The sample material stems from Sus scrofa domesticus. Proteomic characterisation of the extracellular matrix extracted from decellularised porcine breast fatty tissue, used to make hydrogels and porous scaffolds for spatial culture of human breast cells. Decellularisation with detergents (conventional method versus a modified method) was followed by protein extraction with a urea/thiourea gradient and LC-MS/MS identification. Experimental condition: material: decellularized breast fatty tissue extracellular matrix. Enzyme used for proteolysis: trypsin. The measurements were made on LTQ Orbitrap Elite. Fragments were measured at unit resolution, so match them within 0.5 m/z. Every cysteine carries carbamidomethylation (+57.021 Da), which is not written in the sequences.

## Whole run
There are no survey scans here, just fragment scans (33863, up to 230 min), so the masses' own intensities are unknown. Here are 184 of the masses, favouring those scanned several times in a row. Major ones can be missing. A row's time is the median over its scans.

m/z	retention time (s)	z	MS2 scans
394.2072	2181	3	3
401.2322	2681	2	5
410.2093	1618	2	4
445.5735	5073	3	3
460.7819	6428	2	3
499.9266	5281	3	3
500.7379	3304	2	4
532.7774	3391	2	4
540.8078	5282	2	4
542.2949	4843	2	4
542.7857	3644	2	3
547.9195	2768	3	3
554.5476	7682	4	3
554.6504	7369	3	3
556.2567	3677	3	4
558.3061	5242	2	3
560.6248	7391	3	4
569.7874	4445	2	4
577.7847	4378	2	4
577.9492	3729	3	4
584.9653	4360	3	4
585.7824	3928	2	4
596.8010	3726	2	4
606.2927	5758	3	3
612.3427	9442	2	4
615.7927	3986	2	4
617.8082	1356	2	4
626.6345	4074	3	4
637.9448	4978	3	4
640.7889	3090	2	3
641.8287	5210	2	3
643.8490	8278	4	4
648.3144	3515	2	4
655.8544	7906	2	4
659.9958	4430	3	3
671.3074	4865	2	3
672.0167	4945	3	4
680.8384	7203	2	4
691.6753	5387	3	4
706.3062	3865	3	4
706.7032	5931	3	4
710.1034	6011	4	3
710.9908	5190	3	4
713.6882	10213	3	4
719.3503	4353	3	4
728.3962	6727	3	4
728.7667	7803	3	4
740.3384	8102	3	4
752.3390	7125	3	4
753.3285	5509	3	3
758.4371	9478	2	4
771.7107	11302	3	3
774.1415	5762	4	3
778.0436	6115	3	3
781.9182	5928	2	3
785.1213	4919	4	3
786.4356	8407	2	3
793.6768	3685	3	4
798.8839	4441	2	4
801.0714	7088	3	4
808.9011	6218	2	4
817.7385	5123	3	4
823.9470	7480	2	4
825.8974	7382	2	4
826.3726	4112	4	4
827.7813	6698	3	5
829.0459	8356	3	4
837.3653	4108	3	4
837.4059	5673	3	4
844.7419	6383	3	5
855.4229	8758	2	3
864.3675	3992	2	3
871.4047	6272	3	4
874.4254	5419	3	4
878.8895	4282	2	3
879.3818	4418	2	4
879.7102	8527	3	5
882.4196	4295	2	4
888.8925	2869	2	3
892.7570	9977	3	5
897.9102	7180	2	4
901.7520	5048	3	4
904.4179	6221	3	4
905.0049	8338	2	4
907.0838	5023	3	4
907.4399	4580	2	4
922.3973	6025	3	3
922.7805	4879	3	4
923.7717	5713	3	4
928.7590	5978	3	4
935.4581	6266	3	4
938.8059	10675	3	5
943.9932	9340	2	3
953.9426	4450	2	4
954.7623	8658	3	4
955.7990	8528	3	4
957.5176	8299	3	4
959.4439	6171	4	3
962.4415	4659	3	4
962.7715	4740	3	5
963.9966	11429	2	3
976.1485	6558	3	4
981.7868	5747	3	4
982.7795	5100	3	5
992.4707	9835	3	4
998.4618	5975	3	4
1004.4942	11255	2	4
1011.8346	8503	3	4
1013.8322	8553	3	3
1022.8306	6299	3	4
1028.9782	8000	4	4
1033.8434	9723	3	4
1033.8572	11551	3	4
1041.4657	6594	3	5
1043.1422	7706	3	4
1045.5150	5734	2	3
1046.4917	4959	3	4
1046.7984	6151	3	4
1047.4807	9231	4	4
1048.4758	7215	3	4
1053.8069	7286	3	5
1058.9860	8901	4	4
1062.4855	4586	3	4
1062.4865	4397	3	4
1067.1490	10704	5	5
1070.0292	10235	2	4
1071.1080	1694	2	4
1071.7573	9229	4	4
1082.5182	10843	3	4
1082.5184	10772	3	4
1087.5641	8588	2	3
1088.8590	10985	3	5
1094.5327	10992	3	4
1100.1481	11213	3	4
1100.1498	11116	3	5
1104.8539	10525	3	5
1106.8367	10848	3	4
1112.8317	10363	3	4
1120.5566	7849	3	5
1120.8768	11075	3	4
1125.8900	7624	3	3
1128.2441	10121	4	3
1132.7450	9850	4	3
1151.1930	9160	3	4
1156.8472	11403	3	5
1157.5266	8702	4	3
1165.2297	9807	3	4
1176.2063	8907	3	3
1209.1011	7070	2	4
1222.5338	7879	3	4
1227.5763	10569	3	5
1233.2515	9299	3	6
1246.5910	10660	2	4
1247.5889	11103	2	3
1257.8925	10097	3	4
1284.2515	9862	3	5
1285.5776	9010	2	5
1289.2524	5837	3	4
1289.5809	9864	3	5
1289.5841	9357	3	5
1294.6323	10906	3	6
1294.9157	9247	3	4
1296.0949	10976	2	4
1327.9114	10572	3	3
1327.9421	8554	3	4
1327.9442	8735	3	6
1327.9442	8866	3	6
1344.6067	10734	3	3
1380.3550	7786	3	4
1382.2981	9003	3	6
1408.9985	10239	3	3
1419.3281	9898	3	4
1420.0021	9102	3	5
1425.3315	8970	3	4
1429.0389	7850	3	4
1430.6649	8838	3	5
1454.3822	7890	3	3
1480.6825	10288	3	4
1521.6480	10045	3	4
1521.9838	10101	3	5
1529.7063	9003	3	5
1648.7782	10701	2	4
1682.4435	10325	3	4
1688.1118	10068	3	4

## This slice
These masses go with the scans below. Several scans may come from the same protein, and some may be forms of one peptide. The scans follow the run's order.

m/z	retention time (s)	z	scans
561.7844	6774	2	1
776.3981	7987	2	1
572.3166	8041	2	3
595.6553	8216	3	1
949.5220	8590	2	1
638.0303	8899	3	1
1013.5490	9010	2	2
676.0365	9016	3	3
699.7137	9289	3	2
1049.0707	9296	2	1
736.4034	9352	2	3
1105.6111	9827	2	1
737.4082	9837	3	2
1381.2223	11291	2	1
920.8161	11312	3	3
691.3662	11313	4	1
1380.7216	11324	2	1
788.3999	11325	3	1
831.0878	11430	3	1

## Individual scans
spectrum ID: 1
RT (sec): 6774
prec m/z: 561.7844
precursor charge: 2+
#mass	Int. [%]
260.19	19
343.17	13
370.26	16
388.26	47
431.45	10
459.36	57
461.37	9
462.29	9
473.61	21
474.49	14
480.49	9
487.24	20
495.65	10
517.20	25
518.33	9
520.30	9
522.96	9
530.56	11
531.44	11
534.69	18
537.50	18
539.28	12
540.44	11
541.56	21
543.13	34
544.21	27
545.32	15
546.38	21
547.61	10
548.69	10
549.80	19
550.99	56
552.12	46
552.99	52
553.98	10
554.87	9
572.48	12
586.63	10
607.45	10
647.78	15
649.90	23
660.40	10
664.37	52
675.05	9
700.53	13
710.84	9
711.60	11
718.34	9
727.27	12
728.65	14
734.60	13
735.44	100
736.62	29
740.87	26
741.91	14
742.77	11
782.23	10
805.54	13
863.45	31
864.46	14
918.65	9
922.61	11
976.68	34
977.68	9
What each peak is: 260.19 -> y2, 370.26 -> y3-H2O, 388.26 -> y3, 459.36 -> y4, 552.99 -> prec-H2O++, 572.48 -> y5, 664.37 -> b5, 700.53 -> y6, 718.34 -> b6-NH3, 735.44 -> b6, 736.62 -> b6 iso1, 863.45 -> b7, 864.46 -> b7 iso1, 976.68 -> b8, 977.68 -> b8 iso1
Rank 1: YCVQLAQIQ
How sure: almost certain, 99%
From: Keratin, type I cytoskeletal 10 (KRT10, I3LDS3) (or a close relative)

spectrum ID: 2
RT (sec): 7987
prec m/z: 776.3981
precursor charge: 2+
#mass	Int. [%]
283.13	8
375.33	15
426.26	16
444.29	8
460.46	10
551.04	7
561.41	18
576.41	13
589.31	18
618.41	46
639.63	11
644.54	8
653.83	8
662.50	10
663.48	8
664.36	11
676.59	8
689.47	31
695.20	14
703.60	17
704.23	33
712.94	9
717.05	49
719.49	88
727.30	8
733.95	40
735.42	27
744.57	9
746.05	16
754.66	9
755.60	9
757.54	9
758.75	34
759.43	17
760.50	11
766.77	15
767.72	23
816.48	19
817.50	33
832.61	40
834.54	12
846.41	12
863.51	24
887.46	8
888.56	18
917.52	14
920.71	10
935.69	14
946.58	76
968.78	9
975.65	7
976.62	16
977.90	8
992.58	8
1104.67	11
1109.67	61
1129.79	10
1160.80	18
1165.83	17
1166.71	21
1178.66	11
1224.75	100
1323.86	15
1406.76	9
Relative to scan 1, this peptide measures about 429.23 Da heavier. Shared peaks include scan 1's b5, b6, b7 and b8. Shifted by that mass: scan 1's y2 to 689.47 (y6 here), y3 to 817.50 (y7 here), y4 to 888.56 (y8 here), y6 to 1129.79 (y10 here).
What each peak is: 576.41 -> y5, 664.36 -> b5, 689.47 -> y6, 735.42 -> b6, 767.72 -> prec-H2O++, 817.50 -> y7, 846.41 -> b7-NH3, 863.51 -> b7, 888.56 -> y8, 976.62 -> b8, 1104.67 -> b9, 1129.79 -> y10
Rank 1: YCVQLAQIQSQIT
How sure: highly likely, 85%
Also possible: ELAEYEKLSDQVK [less likely, 10%]
Different peptides fit this precursor.
From: Keratin, type I cytoskeletal 10 (KRT10, I3LDS3) (or a close relative)

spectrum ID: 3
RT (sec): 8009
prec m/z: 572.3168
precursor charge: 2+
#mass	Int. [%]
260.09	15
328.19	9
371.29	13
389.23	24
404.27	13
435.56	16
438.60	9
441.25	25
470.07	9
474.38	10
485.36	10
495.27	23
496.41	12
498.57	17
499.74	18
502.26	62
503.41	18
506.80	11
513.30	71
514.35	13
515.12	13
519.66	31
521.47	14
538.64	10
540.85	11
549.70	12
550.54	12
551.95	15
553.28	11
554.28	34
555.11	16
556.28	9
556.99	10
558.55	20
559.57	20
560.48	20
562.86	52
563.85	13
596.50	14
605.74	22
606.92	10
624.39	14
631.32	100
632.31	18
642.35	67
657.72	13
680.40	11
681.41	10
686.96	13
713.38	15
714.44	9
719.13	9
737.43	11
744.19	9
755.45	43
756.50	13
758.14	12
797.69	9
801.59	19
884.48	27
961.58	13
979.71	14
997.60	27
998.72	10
What each peak is: 260.09 -> y2, 389.23 -> y3, 485.36 -> a5 or y4-NH3, 495.27 -> b5-H2O, 502.26 -> y4, 503.41 -> y4 iso1, 513.30 -> b5, 514.35 -> b5 iso1, 562.86 -> prec-H2O++, 624.39 -> b6-H2O, 631.32 -> y5, 632.31 -> y5 iso1, 642.35 -> b6, 737.43 -> b7-H2O, 755.45 -> b7, 756.50 -> b7 iso1, 801.59 -> y7, 884.48 -> b8, 997.60 -> b9, 998.72 -> b9 iso1
Rank 1: TIQGLEIELQ
How sure: about even, 50%
Also possible: TLQGLEIELQ [about even, 50%]
The sequence fits with Ile and with Leu.
From: Keratin, type I cytoskeletal 10 (KRT10, I3LDS3) (or a close relative)

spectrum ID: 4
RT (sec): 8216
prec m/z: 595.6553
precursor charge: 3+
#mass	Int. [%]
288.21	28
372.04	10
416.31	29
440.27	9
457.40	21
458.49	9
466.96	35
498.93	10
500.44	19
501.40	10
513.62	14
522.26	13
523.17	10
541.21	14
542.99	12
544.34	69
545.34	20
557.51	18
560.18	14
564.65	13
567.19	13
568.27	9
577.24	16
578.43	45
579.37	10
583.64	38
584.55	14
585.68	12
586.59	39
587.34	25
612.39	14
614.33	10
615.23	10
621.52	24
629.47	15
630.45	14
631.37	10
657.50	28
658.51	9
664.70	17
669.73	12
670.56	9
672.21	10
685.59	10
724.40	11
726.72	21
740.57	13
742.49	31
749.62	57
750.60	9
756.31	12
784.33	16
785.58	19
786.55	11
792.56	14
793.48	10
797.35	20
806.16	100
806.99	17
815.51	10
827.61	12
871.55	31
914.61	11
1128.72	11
What each peak is: 288.21 -> y2, 372.04 -> b7++, 416.31 -> y3, 440.27 -> b4-NH3, 457.40 -> b4, 544.34 -> y4, 545.34 -> y4 iso1, 612.39 -> b6-NH3 or b11-H2O++, 614.33 -> y10++, 621.52 -> b11++, 629.47 -> b6, 657.50 -> y5, 658.51 -> y5 iso1, 685.59 -> b12++, 740.57 -> b13-H2O++, 742.49 -> b7, 749.62 -> b13++, 785.58 -> y6, 786.55 -> y6 iso1, 806.16 -> b14++, 871.55 -> b8, 914.61 -> y7, 1128.72 -> b10
Rank 1: QSQITALEEQLQQIR
How sure: almost certain, 99%
From: Keratin, type I cytoskeletal 10 (KRT10, I3LDS3) (or a close relative)

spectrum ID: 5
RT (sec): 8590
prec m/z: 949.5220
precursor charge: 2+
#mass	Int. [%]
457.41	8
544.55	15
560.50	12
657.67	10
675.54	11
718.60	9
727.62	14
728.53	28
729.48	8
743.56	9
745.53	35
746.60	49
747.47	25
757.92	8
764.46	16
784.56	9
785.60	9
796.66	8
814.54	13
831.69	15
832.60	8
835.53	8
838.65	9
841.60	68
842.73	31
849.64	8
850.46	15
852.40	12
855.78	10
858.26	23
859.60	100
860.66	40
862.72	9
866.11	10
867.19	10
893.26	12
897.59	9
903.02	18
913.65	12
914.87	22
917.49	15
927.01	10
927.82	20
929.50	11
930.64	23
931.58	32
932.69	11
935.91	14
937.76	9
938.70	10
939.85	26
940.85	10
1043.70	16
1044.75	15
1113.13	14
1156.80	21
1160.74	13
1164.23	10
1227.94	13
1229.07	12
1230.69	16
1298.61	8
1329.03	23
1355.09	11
Relative to scan 4, the neutral mass is about 113.09 Da heavier. Recurring here: scan 4's y4 and y5. Shifted by that mass: that scan's b7 to 855.78 (b8 here).
What each peak is: 457.41 -> b4, 544.55 -> y4, 657.67 -> y5, 785.60 -> y6 or y13++, 838.65 -> b8-NH3, 855.78 -> b8, 893.26 -> y15++, 1043.70 -> y8, 1156.80 -> y9, 1227.94 -> y10, 1229.07 -> y10 iso1, 1329.03 -> y11
Rank 1: IQSQITALEEQLQQIR
How sure: highly likely, 90%
From: Keratin, type I cytoskeletal 10 (KRT10, I3LDS3) (or a close relative)

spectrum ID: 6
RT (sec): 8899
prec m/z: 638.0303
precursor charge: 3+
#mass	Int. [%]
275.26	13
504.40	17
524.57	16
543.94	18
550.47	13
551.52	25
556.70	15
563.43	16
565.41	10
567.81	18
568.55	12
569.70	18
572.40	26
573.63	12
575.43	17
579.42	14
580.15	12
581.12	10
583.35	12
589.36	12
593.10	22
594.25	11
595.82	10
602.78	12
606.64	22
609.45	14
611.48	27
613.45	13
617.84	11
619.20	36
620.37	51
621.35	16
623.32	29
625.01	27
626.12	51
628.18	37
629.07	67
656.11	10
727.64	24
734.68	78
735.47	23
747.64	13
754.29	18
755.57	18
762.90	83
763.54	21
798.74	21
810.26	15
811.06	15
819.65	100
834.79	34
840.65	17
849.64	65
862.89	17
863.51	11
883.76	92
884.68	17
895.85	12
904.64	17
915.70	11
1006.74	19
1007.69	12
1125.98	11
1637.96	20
What each peak is: 275.26 -> y2, 563.43 -> b10++, 572.40 -> y5, 579.42 -> y10++, 727.64 -> b13++, 755.57 -> b7, 762.90 -> b14++, 819.65 -> b15++, 840.65 -> y15-H2O++, 849.64 -> y15++, 883.76 -> b16++, 915.70 -> y8, 1637.96 -> b15
Rank 1: TIQGLEIELQSQLALKQ
How sure: almost certain, 99%
From: Keratin, type I cytoskeletal 10 (KRT10, I3LDS3) (or a close relative)

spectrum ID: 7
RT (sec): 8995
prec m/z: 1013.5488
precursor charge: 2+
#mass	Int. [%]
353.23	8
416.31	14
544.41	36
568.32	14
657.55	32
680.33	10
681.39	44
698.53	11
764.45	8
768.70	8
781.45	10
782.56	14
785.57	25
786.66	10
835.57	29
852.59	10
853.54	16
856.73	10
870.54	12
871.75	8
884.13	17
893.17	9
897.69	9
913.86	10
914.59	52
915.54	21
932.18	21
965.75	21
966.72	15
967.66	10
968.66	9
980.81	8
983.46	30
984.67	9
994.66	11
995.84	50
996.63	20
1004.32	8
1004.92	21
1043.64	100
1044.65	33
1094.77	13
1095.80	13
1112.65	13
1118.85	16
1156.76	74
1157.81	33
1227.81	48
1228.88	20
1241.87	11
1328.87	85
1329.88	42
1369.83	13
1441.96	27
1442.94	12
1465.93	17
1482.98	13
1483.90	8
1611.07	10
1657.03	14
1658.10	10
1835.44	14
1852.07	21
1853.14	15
Against scan 5, this peptide measures about 128.05 Da heavier. The peaks in common include that scan's y4, y5, y8, y9, y10, y11 and y15++.
What each peak is: 353.23 -> b3-NH3, 416.31 -> y3, 544.41 -> y4, 568.32 -> b5-NH3, 657.55 -> y5, 681.39 -> b6-NH3, 698.53 -> b6, 781.45 -> b7-H2O, 782.56 -> b7-NH3, 785.57 -> y6, 786.66 -> y6 iso1, 852.59 -> b8-H2O, 853.54 -> b8-NH3, 870.54 -> b8, 893.17 -> y15++, 914.59 -> y7, 915.54 -> y7 iso1, 1004.92 -> prec-H2O++, 1043.64 -> y8, 1044.65 -> y8 iso1, 1094.77 -> b10-H2O, 1112.65 -> b10, 1156.76 -> y9, 1157.81 -> y9 iso1, 1227.81 -> y10, 1228.88 -> y10 iso1, 1241.87 -> b11, 1328.87 -> y11, 1329.88 -> y11 iso1, 1369.83 -> b12, 1441.96 -> y12, 1442.94 -> y12 iso1, 1465.93 -> b13-NH3, 1482.98 -> b13, 1483.90 -> b13 iso1, 1611.07 -> b14, 1657.03 -> y14, 1658.10 -> y14 iso1, 1852.07 -> b16, 1853.14 -> b16 iso1
Rank 1: QIQSQITALEEQLQQIR
How sure: almost certain, 99%
From: Keratin, type I cytoskeletal 10 (KRT10, I3LDS3) (or a close relative)

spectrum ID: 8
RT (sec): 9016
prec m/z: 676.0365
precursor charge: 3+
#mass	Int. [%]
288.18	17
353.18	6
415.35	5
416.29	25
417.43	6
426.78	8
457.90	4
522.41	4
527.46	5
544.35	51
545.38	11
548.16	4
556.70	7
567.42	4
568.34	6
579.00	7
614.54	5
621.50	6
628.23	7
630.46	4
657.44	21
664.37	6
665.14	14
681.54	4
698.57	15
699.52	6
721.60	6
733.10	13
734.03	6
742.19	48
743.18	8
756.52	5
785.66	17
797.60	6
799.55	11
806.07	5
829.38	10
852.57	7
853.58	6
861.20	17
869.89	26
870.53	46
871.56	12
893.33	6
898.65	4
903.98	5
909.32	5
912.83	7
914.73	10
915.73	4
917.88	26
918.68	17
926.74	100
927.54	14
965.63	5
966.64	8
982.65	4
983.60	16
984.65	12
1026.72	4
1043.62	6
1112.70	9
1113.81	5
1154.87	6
The same neutral mass as scan 7, at another charge and at about the same time. The peaks in common include scan 7's b6, b8, b10, y3, y4, y5, y7 and y8.
What each peak is: 288.18 -> y2, 416.29 -> y3, 417.43 -> y3 iso1, 426.78 -> b8-H2O++, 457.90 -> y7++, 522.41 -> y8++, 544.35 -> y4, 545.38 -> y4 iso1, 567.42 -> b5-H2O, 568.34 -> b5-NH3, 579.00 -> y9++, 614.54 -> y10++, 621.50 -> b11++, 657.44 -> y5, 665.14 -> y11++, 698.57 -> b6, 699.52 -> b6 iso1, 721.60 -> y12++, 733.10 -> b13-H2O++, 742.19 -> b13++, 785.66 -> y13++ or y6, 799.55 -> b7, 806.07 -> b14++, 829.38 -> y14++, 861.20 -> b15-H2O++, 869.89 -> b15++, 870.53 -> b8, 871.56 -> b8 iso1, 914.73 -> y7, 915.73 -> y7 iso1, 926.74 -> b16++, 965.63 -> b9-H2O, 983.60 -> b9, 984.65 -> b9 iso1, 1043.62 -> y8, 1112.70 -> b10, 1113.81 -> b10 iso1
Rank 1: QIQSQITALEEQLQQIR
How sure: almost certain, 99%
From: Keratin, type I cytoskeletal 10 (KRT10, I3LDS3) (or a close relative)

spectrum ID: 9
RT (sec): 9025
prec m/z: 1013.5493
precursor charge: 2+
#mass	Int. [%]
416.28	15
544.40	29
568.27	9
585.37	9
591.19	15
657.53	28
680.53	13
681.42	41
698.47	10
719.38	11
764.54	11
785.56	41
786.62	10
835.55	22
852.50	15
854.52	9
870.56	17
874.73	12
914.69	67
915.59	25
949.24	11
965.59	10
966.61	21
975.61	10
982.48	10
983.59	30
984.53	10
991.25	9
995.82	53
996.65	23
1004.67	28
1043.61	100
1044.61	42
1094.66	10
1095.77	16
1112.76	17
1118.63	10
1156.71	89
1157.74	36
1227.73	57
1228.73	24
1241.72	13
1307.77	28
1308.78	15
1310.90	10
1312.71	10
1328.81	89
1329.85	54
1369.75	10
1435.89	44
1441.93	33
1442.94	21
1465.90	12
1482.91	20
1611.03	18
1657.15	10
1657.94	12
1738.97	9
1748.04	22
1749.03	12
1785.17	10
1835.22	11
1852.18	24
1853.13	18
Same precursor as scan 7. Shared peaks include that scan's y5, y6, y7, y8, y9, y10, y11 and y12.
What each peak is: 416.28 -> y3, 544.40 -> y4, 568.27 -> b5-NH3, 585.37 -> b5, 657.53 -> y5, 680.53 -> b6-H2O, 681.42 -> b6-NH3, 698.47 -> b6, 785.56 -> y6, 786.62 -> y6 iso1, 852.50 -> b8-H2O, 870.56 -> b8, 914.69 -> y7, 915.59 -> y7 iso1, 965.59 -> b9-H2O, 966.61 -> b9-NH3, 983.59 -> b9, 984.53 -> b9 iso1, 1004.67 -> prec-H2O++, 1043.61 -> y8, 1044.61 -> y8 iso1, 1094.66 -> b10-H2O, 1112.76 -> b10, 1156.71 -> y9, 1157.74 -> y9 iso1, 1227.73 -> y10, 1228.73 -> y10 iso1, 1241.72 -> b11, 1328.81 -> y11, 1329.85 -> y11 iso1, 1369.75 -> b12, 1441.93 -> y12, 1442.94 -> y12 iso1, 1465.90 -> b13-NH3, 1482.91 -> b13, 1611.03 -> b14, 1738.97 -> b15, 1785.17 -> y15, 1852.18 -> b16, 1853.13 -> b16 iso1
Rank 1: QIQSQITALEEQLQQIR
How sure: almost certain, 99%
From: Keratin, type I cytoskeletal 10 (KRT10, I3LDS3) (or a close relative)

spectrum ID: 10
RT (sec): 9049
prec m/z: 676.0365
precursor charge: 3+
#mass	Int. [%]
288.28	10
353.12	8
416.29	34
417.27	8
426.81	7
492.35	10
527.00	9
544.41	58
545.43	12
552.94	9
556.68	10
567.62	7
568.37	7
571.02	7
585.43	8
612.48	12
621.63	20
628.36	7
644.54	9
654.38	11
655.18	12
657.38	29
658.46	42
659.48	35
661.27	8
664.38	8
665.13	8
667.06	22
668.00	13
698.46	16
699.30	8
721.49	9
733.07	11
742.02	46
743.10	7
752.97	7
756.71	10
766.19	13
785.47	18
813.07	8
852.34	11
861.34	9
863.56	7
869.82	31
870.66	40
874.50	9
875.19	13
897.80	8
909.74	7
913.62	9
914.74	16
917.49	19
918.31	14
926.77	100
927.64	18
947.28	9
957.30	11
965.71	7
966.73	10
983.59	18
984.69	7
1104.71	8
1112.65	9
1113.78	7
Same precursor as scan 8. The peaks in common include scan 8's b13++, b15++, b16++, y2, y3, y4, y5 and y12++.
What each peak is: 288.28 -> y2, 416.29 -> y3, 417.27 -> y3 iso1, 426.81 -> b8-H2O++, 492.35 -> b9++, 544.41 -> y4, 545.43 -> y4 iso1, 585.43 -> b5, 612.48 -> b11-H2O++, 621.63 -> b11++, 657.38 -> y5, 698.46 -> b6, 699.30 -> b6 iso1, 721.49 -> y12++, 733.07 -> b13-H2O++, 742.02 -> b13++, 785.47 -> y6, 869.82 -> b15++, 917.49 -> b16-H2O++, 926.77 -> b16++, 983.59 -> b9, 984.69 -> b9 iso1, 1112.65 -> b10, 1113.78 -> b10 iso1
Rank 1: QIQSQITALEEQLQQIR
How sure: almost certain, 99%
From: Keratin, type I cytoskeletal 10 (KRT10, I3LDS3) (or a close relative)

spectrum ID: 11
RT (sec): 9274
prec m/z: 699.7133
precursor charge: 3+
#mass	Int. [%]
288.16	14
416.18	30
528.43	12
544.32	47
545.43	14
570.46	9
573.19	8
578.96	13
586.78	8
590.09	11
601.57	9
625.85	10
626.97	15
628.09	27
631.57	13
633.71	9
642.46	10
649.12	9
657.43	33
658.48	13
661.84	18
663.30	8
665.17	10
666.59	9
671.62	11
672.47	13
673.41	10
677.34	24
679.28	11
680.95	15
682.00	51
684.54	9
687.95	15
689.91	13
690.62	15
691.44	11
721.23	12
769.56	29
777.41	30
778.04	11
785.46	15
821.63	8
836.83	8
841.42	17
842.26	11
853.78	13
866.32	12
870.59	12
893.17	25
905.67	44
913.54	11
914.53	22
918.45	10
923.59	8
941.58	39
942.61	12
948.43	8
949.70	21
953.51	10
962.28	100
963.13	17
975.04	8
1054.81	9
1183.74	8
Relative to scan 8, the neutral mass is about 71.03 Da heavier. Recurring here: scan 8's y2, y3, y4, y5, y7, y9++ and y11++. Shifted by that mass, divided by the ion's charge: scan 8's b7 to 870.59 (b8 here), b8 to 941.58 (b9 here), b10 to 1183.74 (b11 here), b13++ to 777.41 (b14++ here), b14++ to 841.42 (b15++ here).
What each peak is: 288.16 -> y2, 416.18 -> y3, 544.32 -> y4, 545.43 -> y4 iso1, 578.96 -> y9++, 657.43 -> y5, 658.48 -> y5 iso1, 665.17 -> y11++, 721.23 -> b13++ or y12++, 777.41 -> b14++, 785.46 -> y6, 841.42 -> b15++, 870.59 -> b8, 893.17 -> y15++, 905.67 -> b16++, 914.53 -> y7, 923.59 -> b9-H2O, 941.58 -> b9, 942.61 -> b9 iso1, 949.70 -> y16++, 962.28 -> b17++, 1183.74 -> b11
Rank 1: AQIQSQITALEEQLQQIR
How sure: almost certain, 99%
From: Keratin, type I cytoskeletal 10 (KRT10, I3LDS3) (or a close relative)

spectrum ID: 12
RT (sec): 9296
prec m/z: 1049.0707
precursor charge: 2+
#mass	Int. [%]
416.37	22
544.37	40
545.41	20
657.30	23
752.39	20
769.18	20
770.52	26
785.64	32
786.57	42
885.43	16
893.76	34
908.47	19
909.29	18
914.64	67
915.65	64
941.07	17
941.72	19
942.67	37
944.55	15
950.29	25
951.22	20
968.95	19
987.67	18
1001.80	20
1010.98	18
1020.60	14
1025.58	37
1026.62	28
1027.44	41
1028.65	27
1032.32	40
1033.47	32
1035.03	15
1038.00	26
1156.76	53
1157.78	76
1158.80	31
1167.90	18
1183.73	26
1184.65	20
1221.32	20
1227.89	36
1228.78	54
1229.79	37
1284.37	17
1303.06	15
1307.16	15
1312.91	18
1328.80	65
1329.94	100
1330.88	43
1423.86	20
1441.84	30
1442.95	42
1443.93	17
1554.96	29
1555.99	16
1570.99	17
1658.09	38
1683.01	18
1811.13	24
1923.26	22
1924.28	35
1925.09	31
Same neutral mass as scan 11, at another charge and at about the same time. Shared peaks include that scan's b9, b11, y3, y4, y5, y6 and y7.
What each peak is: 416.37 -> y3, 544.37 -> y4, 657.30 -> y5, 752.39 -> b7-NH3, 785.64 -> y6, 914.64 -> y7, 941.72 -> b9, 1156.76 -> y9, 1183.73 -> b11, 1184.65 -> b11 iso1, 1227.89 -> y10, 1312.91 -> b12, 1328.80 -> y11, 1423.86 -> b13-NH3 or y12-H2O, 1441.84 -> y12, 1923.26 -> b17
Rank 1: AQIQSQITALEEQLQQIR
How sure: almost certain, 99%
From: Keratin, type I cytoskeletal 10 (KRT10, I3LDS3) (or a close relative)

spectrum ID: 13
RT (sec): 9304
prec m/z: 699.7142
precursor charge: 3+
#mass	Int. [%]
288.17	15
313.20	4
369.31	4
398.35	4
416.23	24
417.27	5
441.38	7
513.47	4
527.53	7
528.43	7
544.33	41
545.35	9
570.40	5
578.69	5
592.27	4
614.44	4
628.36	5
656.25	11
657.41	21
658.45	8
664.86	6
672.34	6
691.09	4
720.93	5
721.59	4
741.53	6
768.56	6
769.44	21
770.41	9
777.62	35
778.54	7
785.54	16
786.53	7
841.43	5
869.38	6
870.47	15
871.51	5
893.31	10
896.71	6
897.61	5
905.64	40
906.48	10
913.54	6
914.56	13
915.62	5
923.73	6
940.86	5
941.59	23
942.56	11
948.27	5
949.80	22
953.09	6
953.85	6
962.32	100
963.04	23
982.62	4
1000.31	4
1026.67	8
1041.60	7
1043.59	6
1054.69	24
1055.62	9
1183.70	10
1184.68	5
The same precursor as scan 11 and at about the same time. Recurring here: that scan's y2, y3, y4, y5, y7, y11++, y15++ and y16++.
What each peak is: 288.17 -> y2, 313.20 -> b3, 398.35 -> y3-H2O, 416.23 -> y3, 417.27 -> y3 iso1, 441.38 -> b4, 544.33 -> y4, 545.35 -> y4 iso1, 614.44 -> y10++, 628.36 -> a6, 657.41 -> y5, 658.45 -> y5 iso1, 664.86 -> y11++, 720.93 -> b13++, 721.59 -> y12++, 769.44 -> b7, 770.41 -> b7 iso1, 777.62 -> b14++, 785.54 -> y6 or y13++, 841.43 -> b15++, 870.47 -> b8, 871.51 -> b8 iso1, 893.31 -> y15++, 905.64 -> b16++, 914.56 -> y7, 915.62 -> y7 iso1, 941.59 -> b9, 942.56 -> b9 iso1, 949.80 -> y16++, 962.32 -> b17++, 1043.59 -> y8, 1054.69 -> b10, 1055.62 -> b10 iso1, 1183.70 -> b11, 1184.68 -> b11 iso1
Rank 1: AQIQSQITALEEQLQQIR
How sure: almost certain, 99%
From: Keratin, type I cytoskeletal 10 (KRT10, I3LDS3) (or a close relative)

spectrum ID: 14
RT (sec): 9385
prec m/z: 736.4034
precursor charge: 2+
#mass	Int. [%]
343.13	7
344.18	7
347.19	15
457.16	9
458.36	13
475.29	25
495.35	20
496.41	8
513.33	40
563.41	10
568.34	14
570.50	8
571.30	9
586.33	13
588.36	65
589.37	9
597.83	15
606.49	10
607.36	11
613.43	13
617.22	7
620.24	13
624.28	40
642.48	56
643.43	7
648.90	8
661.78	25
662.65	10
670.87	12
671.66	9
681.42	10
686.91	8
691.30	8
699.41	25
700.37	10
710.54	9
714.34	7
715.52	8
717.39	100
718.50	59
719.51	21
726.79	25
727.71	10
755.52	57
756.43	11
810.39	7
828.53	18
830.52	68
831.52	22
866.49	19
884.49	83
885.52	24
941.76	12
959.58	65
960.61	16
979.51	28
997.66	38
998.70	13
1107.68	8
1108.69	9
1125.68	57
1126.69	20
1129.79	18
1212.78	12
What each peak is: 343.13 -> b3, 347.19 -> y3, 475.29 -> y4, 495.35 -> b5-H2O, 513.33 -> b5, 570.50 -> y5-H2O, 588.36 -> y5, 589.37 -> y5 iso1, 642.48 -> b6, 643.43 -> b6 iso1, 699.41 -> y6-H2O, 717.39 -> y6, 718.50 -> y6 iso1, 755.52 -> b7, 756.43 -> b7 iso1, 830.52 -> y7, 831.52 -> y7 iso1, 866.49 -> b8-H2O, 884.49 -> b8, 885.52 -> b8 iso1, 959.58 -> y8, 960.61 -> y8 iso1, 979.51 -> b9-H2O, 997.66 -> b9, 998.70 -> b9 iso1, 1107.68 -> b10-H2O, 1108.69 -> b10-NH3, 1125.68 -> b10, 1126.69 -> b10 iso1, 1129.79 -> y10, 1212.78 -> b11
Rank 1: TIQGLEIELQSQL
How sure: about even, 50%
Also possible: TLQGLEIELQSQL [about even, 50%]
The sequence fits with Ile and with Leu.
From: Keratin, type I cytoskeletal 10 (KRT10, I3LDS3) (or a close relative)

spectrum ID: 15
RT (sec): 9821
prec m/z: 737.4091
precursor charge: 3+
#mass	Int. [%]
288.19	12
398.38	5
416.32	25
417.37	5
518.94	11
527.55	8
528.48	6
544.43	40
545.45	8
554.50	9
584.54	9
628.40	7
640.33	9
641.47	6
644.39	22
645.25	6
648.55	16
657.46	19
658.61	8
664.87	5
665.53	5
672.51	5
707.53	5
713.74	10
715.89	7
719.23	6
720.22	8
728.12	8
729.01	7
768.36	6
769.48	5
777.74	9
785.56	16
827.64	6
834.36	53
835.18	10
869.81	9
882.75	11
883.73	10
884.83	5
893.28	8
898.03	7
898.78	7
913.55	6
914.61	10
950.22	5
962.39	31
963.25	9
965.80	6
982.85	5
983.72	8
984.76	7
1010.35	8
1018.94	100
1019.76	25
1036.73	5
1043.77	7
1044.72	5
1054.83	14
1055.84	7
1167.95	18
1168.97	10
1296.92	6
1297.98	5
Compared with scan 12, this peptide measures about 113.08 Da heavier. Recurring here: that scan's y3, y4, y5 and y7. Moved by the same mass: that scan's b9 to 1054.83 (b10 here), b11 to 1296.92 (b12 here).
What each peak is: 288.19 -> y2, 416.32 -> y3, 417.37 -> y3 iso1, 518.94 -> b10-H2O++, 544.43 -> y4, 545.45 -> y4 iso1, 554.50 -> b5, 584.54 -> b11++, 657.46 -> y5, 658.61 -> y5 iso1, 664.87 -> y11++, 713.74 -> b13++, 777.74 -> b14++, 785.56 -> y6 or y13++, 834.36 -> b15++, 882.75 -> b8, 893.28 -> y15++, 898.03 -> b16++, 914.61 -> y7, 962.39 -> b17++, 983.72 -> b9, 984.76 -> b9 iso1, 1018.94 -> b18++, 1036.73 -> b10-H2O, 1043.77 -> y8, 1044.72 -> y8 iso1, 1054.83 -> b10, 1055.84 -> b10 iso1, 1167.95 -> b11, 1168.97 -> b11 iso1, 1296.92 -> b12, 1297.98 -> b12 iso1
Rank 1: LAQIQSQITALEEQLQQIR
How sure: almost certain, 99%
From: Keratin, type I cytoskeletal 10 (KRT10, I3LDS3) (or a close relative)

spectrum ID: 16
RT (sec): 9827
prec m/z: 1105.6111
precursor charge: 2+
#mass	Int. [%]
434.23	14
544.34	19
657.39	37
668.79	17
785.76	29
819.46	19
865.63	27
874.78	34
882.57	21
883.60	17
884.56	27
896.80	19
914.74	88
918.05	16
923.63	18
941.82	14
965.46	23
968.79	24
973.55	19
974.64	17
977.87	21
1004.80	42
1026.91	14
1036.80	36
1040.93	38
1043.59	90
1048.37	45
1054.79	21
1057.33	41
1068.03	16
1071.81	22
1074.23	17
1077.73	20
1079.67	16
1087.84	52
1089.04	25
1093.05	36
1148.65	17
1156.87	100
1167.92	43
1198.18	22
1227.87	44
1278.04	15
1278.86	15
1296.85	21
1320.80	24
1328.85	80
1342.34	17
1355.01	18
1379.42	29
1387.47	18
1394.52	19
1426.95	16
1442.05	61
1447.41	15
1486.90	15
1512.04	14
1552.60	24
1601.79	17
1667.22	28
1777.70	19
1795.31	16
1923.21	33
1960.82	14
The same neutral mass as scan 15, at another charge and at about the same time. Shared peaks include that scan's b10, b11, b12, y7 and y8.
What each peak is: 785.76 -> y6 or y13++, 865.63 -> b8-NH3, 896.80 -> y7-H2O, 914.74 -> y7, 1004.80 -> y17-H2O++, 1036.80 -> b10-H2O, 1043.59 -> y8, 1054.79 -> b10, 1156.87 -> y9, 1167.92 -> b11, 1227.87 -> y10, 1278.86 -> b12-H2O, 1296.85 -> b12, 1328.85 -> y11, 1442.05 -> y12, 1667.22 -> b15, 1795.31 -> b16, 1923.21 -> b17
Rank 1: LAQIQSQITALEEQLQQIR
How sure: almost certain, 99%
From: Keratin, type I cytoskeletal 10 (KRT10, I3LDS3) (or a close relative)

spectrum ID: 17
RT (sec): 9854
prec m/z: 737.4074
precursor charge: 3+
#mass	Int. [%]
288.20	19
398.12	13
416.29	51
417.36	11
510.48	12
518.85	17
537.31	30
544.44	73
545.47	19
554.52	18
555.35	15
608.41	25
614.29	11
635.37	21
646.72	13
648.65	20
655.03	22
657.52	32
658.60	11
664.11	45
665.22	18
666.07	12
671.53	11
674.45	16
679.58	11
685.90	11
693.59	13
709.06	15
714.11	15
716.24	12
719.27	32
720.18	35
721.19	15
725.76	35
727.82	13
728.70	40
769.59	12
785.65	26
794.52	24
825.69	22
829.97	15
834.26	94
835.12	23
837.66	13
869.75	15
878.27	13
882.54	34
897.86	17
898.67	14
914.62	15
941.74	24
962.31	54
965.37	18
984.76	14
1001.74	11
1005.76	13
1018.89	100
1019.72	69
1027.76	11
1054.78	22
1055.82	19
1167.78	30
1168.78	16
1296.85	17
Same precursor as scan 15. Recurring here: that scan's b15++, b17++, b18++, y2, y3, y4, y5 and y7.
What each peak is: 288.20 -> y2, 416.29 -> y3, 417.36 -> y3 iso1, 537.31 -> b5-NH3, 544.44 -> y4, 545.47 -> y4 iso1, 554.52 -> b5, 614.29 -> y10++, 657.52 -> y5, 658.60 -> y5 iso1, 769.59 -> b7, 785.65 -> y6 or y13++, 834.26 -> b15++, 882.54 -> b8, 914.62 -> y7, 962.31 -> b17++, 1018.89 -> b18++, 1054.78 -> b10, 1167.78 -> b11, 1168.78 -> b11 iso1, 1296.85 -> b12
Rank 1: LAQIQSQITALEEQLQQIR
How sure: almost certain, 99%
From: Keratin, type I cytoskeletal 10 (KRT10, I3LDS3) (or a close relative)

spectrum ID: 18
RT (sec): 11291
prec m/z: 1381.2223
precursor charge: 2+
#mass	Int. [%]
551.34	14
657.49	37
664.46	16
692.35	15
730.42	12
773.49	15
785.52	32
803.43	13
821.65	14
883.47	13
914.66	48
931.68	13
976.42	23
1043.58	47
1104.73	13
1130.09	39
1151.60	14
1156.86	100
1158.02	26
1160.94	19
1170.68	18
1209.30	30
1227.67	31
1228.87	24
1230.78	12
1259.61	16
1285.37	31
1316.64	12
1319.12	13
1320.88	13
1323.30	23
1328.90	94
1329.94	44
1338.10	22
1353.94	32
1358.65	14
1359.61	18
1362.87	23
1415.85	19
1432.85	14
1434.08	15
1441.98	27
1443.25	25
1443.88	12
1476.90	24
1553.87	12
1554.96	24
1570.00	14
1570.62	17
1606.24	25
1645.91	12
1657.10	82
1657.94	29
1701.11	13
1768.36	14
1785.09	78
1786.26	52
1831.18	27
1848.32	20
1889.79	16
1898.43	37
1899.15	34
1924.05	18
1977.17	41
What each peak is: 551.34 -> b4, 657.49 -> y5, 664.46 -> b5, 785.52 -> y6, 914.66 -> y7, 976.42 -> b8, 1043.58 -> y8, 1104.73 -> b9, 1156.86 -> y9, 1158.02 -> y9 iso1, 1160.94 -> y20-H2O++, 1227.67 -> y10, 1328.90 -> y11, 1329.94 -> y11 iso1, 1415.85 -> b12-NH3, 1432.85 -> b12, 1441.98 -> y12, 1570.00 -> y13, 1657.10 -> y14, 1657.94 -> y14 iso1, 1701.11 -> b15-NH3, 1785.09 -> y15, 1786.26 -> y15 iso1, 1898.43 -> y16
Rank 1: YCVQLAQIQSQITALEEQLQQIR via the M+1 peak
How sure: almost certain, 98%
From: Keratin, type I cytoskeletal 10 (KRT10, I3LDS3) (or a close relative)

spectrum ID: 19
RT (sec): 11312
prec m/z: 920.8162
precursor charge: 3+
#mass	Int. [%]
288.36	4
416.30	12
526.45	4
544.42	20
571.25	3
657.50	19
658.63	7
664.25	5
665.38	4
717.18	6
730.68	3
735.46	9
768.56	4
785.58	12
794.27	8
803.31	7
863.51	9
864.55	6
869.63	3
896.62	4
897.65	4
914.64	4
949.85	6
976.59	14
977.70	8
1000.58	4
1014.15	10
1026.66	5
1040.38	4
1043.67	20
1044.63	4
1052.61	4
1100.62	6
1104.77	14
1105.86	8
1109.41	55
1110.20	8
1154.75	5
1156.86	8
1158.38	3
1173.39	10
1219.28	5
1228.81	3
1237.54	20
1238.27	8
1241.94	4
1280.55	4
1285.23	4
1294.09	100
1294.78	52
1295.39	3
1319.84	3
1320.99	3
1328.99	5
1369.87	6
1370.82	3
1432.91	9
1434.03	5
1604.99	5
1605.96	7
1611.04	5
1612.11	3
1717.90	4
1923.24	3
Compared with scan 16, the neutral mass is about 550.22 Da heavier. The peaks in common include that scan's y7, y8 and y9. Moved by the same mass: scan 16's b10 to 1604.99 (b14 here), b11 to 1717.90 (b15 here).
What each peak is: 288.36 -> y2, 416.30 -> y3, 526.45 -> y4-H2O, 544.42 -> y4, 657.50 -> y5, 658.63 -> y5 iso1, 717.18 -> b12++, 735.46 -> b6, 768.56 -> y6-NH3, 785.58 -> y6, 794.27 -> b14-H2O++, 863.51 -> b7, 896.62 -> y7-H2O, 914.64 -> y7, 949.85 -> y16++, 976.59 -> b8, 977.70 -> b8 iso1, 1026.66 -> y8-NH3, 1043.67 -> y8, 1044.63 -> y8 iso1, 1052.61 -> b18++, 1104.77 -> b9, 1109.41 -> b19++, 1156.86 -> y9, 1173.39 -> b20++, 1219.28 -> y21++, 1237.54 -> b21++, 1294.09 -> b22++, 1319.84 -> b11, 1320.99 -> b11 iso1, 1432.91 -> b12, 1434.03 -> b12 iso1, 1604.99 -> b14, 1717.90 -> b15
Rank 1: YCVQLAQIQSQITALEEQLQQIR
How sure: almost certain, 99%
From: Keratin, type I cytoskeletal 10 (KRT10, I3LDS3) (or a close relative)

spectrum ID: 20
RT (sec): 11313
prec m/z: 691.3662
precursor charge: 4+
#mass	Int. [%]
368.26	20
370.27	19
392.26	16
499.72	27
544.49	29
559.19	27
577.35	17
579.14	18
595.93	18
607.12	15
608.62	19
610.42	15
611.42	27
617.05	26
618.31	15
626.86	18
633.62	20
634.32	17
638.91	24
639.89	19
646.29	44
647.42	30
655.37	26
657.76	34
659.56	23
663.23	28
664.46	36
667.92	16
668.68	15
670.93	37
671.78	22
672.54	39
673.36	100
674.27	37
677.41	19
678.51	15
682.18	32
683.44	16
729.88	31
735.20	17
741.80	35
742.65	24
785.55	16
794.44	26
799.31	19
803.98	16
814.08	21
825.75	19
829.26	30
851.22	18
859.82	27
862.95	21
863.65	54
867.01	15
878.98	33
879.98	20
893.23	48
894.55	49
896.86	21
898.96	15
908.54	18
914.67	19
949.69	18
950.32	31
What each peak is: 544.49 -> y4, 657.76 -> y5, 664.46 -> b5, 785.55 -> y6 or y13++, 829.26 -> y14++, 859.82 -> b15++, 863.65 -> b7, 893.23 -> y15++, 914.67 -> y7, 949.69 -> y16++
Rank 1: YCVQLAQIQSQITALEEQLQQIR via the M+2 peak
How sure: about even, 60%
From: Keratin, type I cytoskeletal 10 (KRT10, I3LDS3) (or a close relative), if the peptide is right

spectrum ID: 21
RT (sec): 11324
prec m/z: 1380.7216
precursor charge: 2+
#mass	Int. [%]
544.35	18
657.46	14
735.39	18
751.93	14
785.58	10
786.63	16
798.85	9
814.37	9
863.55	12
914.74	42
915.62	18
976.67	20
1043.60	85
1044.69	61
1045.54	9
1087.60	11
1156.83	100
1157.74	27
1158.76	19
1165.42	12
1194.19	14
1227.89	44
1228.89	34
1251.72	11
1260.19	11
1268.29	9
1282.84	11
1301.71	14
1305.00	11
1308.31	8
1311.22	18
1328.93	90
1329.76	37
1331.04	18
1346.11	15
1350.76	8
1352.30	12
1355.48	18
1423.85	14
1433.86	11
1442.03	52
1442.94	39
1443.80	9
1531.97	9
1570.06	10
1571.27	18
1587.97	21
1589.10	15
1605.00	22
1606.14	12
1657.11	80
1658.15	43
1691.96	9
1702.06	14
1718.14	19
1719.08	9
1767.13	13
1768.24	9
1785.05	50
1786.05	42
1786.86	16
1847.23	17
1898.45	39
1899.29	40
Same neutral mass as scan 19, at another charge and at about the same time. Recurring here: that scan's b7, b8, b14, b15, y5, y7, y8 and y9.
What each peak is: 657.46 -> y5, 785.58 -> y6 or y13++, 863.55 -> b7, 914.74 -> y7, 915.62 -> y7 iso1, 976.67 -> b8, 1043.60 -> y8, 1044.69 -> y8 iso1, 1156.83 -> y9, 1157.74 -> y9 iso1, 1227.89 -> y10, 1228.89 -> y10 iso1, 1328.93 -> y11, 1329.76 -> y11 iso1, 1442.03 -> y12, 1442.94 -> y12 iso1, 1570.06 -> y13, 1587.97 -> b14-NH3, 1589.10 -> b14-NH3 iso1, 1605.00 -> b14, 1606.14 -> b14 iso1, 1657.11 -> y14, 1658.15 -> y14 iso1, 1718.14 -> b15, 1719.08 -> b15 iso1, 1767.13 -> y15-H2O, 1768.24 -> y15-H2O iso1, 1785.05 -> y15, 1786.05 -> y15 iso1, 1847.23 -> b16, 1898.45 -> y16, 1899.29 -> y16 iso1
Rank 1: YCVQLAQIQSQITALEEQLQQIR
How sure: almost certain, 99%
From: Keratin, type I cytoskeletal 10 (KRT10, I3LDS3) (or a close relative)

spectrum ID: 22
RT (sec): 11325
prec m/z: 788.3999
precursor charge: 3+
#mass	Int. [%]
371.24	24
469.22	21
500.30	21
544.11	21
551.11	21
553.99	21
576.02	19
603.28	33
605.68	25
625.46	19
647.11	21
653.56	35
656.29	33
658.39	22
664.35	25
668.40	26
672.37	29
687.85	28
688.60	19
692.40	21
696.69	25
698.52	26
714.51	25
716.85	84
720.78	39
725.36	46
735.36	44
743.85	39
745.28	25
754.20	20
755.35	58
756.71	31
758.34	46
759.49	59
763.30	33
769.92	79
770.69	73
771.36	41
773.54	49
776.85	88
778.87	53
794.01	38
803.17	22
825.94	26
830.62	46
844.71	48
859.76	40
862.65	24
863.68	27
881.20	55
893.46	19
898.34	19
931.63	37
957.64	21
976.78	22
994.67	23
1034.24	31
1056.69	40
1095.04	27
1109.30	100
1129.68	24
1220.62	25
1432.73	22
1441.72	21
Compared with scan 19, this peptide measures about 397.25 Da lighter. Recurring here: that scan's b6, b7, b8, b12, b12++ and b19++. Shifted by that mass: scan 19's y9 to 759.49 (y6 here).
What each peak is: 371.24 -> y3-NH3, 500.30 -> y4-NH3, 664.35 -> b5, 716.85 -> b12++, 735.36 -> b6, 759.49 -> y6, 794.01 -> b14-H2O++, 803.17 -> b14++, 830.62 -> y7, 859.76 -> b15++, 863.68 -> b7, 931.63 -> y8, 976.78 -> b8, 1109.30 -> b19++, 1432.73 -> b12
Rank 1: YCVQLAQIQSQITALEEQLQ
How sure: highly likely, 90%
From: Keratin, type I cytoskeletal 10 (KRT10, I3LDS3) (or a close relative)

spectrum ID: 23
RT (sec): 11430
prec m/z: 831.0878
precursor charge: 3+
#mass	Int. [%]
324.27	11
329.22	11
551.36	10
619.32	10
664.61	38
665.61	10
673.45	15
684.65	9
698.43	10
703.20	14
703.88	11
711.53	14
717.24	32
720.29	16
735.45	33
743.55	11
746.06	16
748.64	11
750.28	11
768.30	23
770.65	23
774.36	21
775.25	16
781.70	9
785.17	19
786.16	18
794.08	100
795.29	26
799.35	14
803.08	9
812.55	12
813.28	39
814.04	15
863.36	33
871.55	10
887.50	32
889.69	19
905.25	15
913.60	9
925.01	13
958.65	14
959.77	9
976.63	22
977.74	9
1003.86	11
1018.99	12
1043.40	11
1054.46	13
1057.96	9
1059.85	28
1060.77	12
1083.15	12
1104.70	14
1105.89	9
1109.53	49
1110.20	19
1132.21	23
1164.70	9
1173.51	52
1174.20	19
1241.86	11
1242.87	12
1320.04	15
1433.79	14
Against scan 22, the neutral mass is about 128.06 Da heavier. The peaks in common include that scan's b5, b6, b7, b8, b12++, b14++ and b19++. Moved by the same mass: scan 22's y6 to 887.50 (y7 here), y7 to 958.65 (y8 here), y8 to 1059.85 (y9 here).
What each peak is: 324.27 -> b2, 551.36 -> b4, 664.61 -> b5, 665.61 -> b5 iso1, 717.24 -> b12++, 735.45 -> b6, 774.36 -> y6, 794.08 -> b14-H2O++, 803.08 -> b14++, 863.36 -> b7, 887.50 -> y7, 958.65 -> y8, 959.77 -> y8 iso1, 976.63 -> b8, 977.74 -> b8 iso1, 1059.85 -> y9, 1060.77 -> y9 iso1, 1104.70 -> b9, 1105.89 -> b9 iso1, 1109.53 -> b19++, 1173.51 -> b20++
Rank 1: YCVQLAQIQSQITALEEQLQQ
How sure: almost certain, 99%
From: Keratin, type I cytoskeletal 10 (KRT10, I3LDS3) (or a close relative)

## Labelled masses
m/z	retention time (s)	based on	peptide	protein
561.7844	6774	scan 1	YCVQLAQIQ	KRT10 (or a close relative)
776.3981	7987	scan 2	YCVQLAQIQSQIT	KRT10 (or a close relative)
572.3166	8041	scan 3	TIQGLEIELQ (I or L uncertain)	KRT10 (or a close relative)
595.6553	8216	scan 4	QSQITALEEQLQQIR	KRT10 (or a close relative)
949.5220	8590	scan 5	IQSQITALEEQLQQIR	KRT10 (or a close relative)
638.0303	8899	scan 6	TIQGLEIELQSQLALKQ	KRT10 (or a close relative)
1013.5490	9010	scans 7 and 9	QIQSQITALEEQLQQIR	KRT10 (or a close relative)
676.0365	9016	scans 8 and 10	QIQSQITALEEQLQQIR	KRT10 (or a close relative)
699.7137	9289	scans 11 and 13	AQIQSQITALEEQLQQIR	KRT10 (or a close relative)
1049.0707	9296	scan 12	AQIQSQITALEEQLQQIR	KRT10 (or a close relative)
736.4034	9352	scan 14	TIQGLEIELQSQL (I or L uncertain)	KRT10 (or a close relative)
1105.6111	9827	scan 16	LAQIQSQITALEEQLQQIR	KRT10 (or a close relative)
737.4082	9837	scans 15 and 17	LAQIQSQITALEEQLQQIR	KRT10 (or a close relative)
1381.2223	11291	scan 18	YCVQLAQIQSQITALEEQLQQIR via the M+1 peak	KRT10 (or a close relative)
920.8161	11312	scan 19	YCVQLAQIQSQITALEEQLQQIR	KRT10 (or a close relative)
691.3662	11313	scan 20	YCVQLAQIQSQITALEEQLQQIR via the M+2 peak (uncertain)	KRT10 (or a close relative), if the peptide is right
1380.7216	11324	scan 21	YCVQLAQIQSQITALEEQLQQIR	KRT10 (or a close relative)
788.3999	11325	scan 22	YCVQLAQIQSQITALEEQLQ	KRT10 (or a close relative)
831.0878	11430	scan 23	YCVQLAQIQSQITALEEQLQQ	KRT10 (or a close relative)

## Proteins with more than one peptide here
- Scans 1, 2, 3, 4, 5, 6, 7, 8, 9, 10, 11, 12, 13, 14, 15, 16, 17, 18, 19, 21, 22 and 23: 13 peptides of Keratin, type I cytoskeletal 10 (KRT10, I3LDS3). These scans cover residues 383-399 and 412-434 of its 613 residues. Scan 20 may belong here too.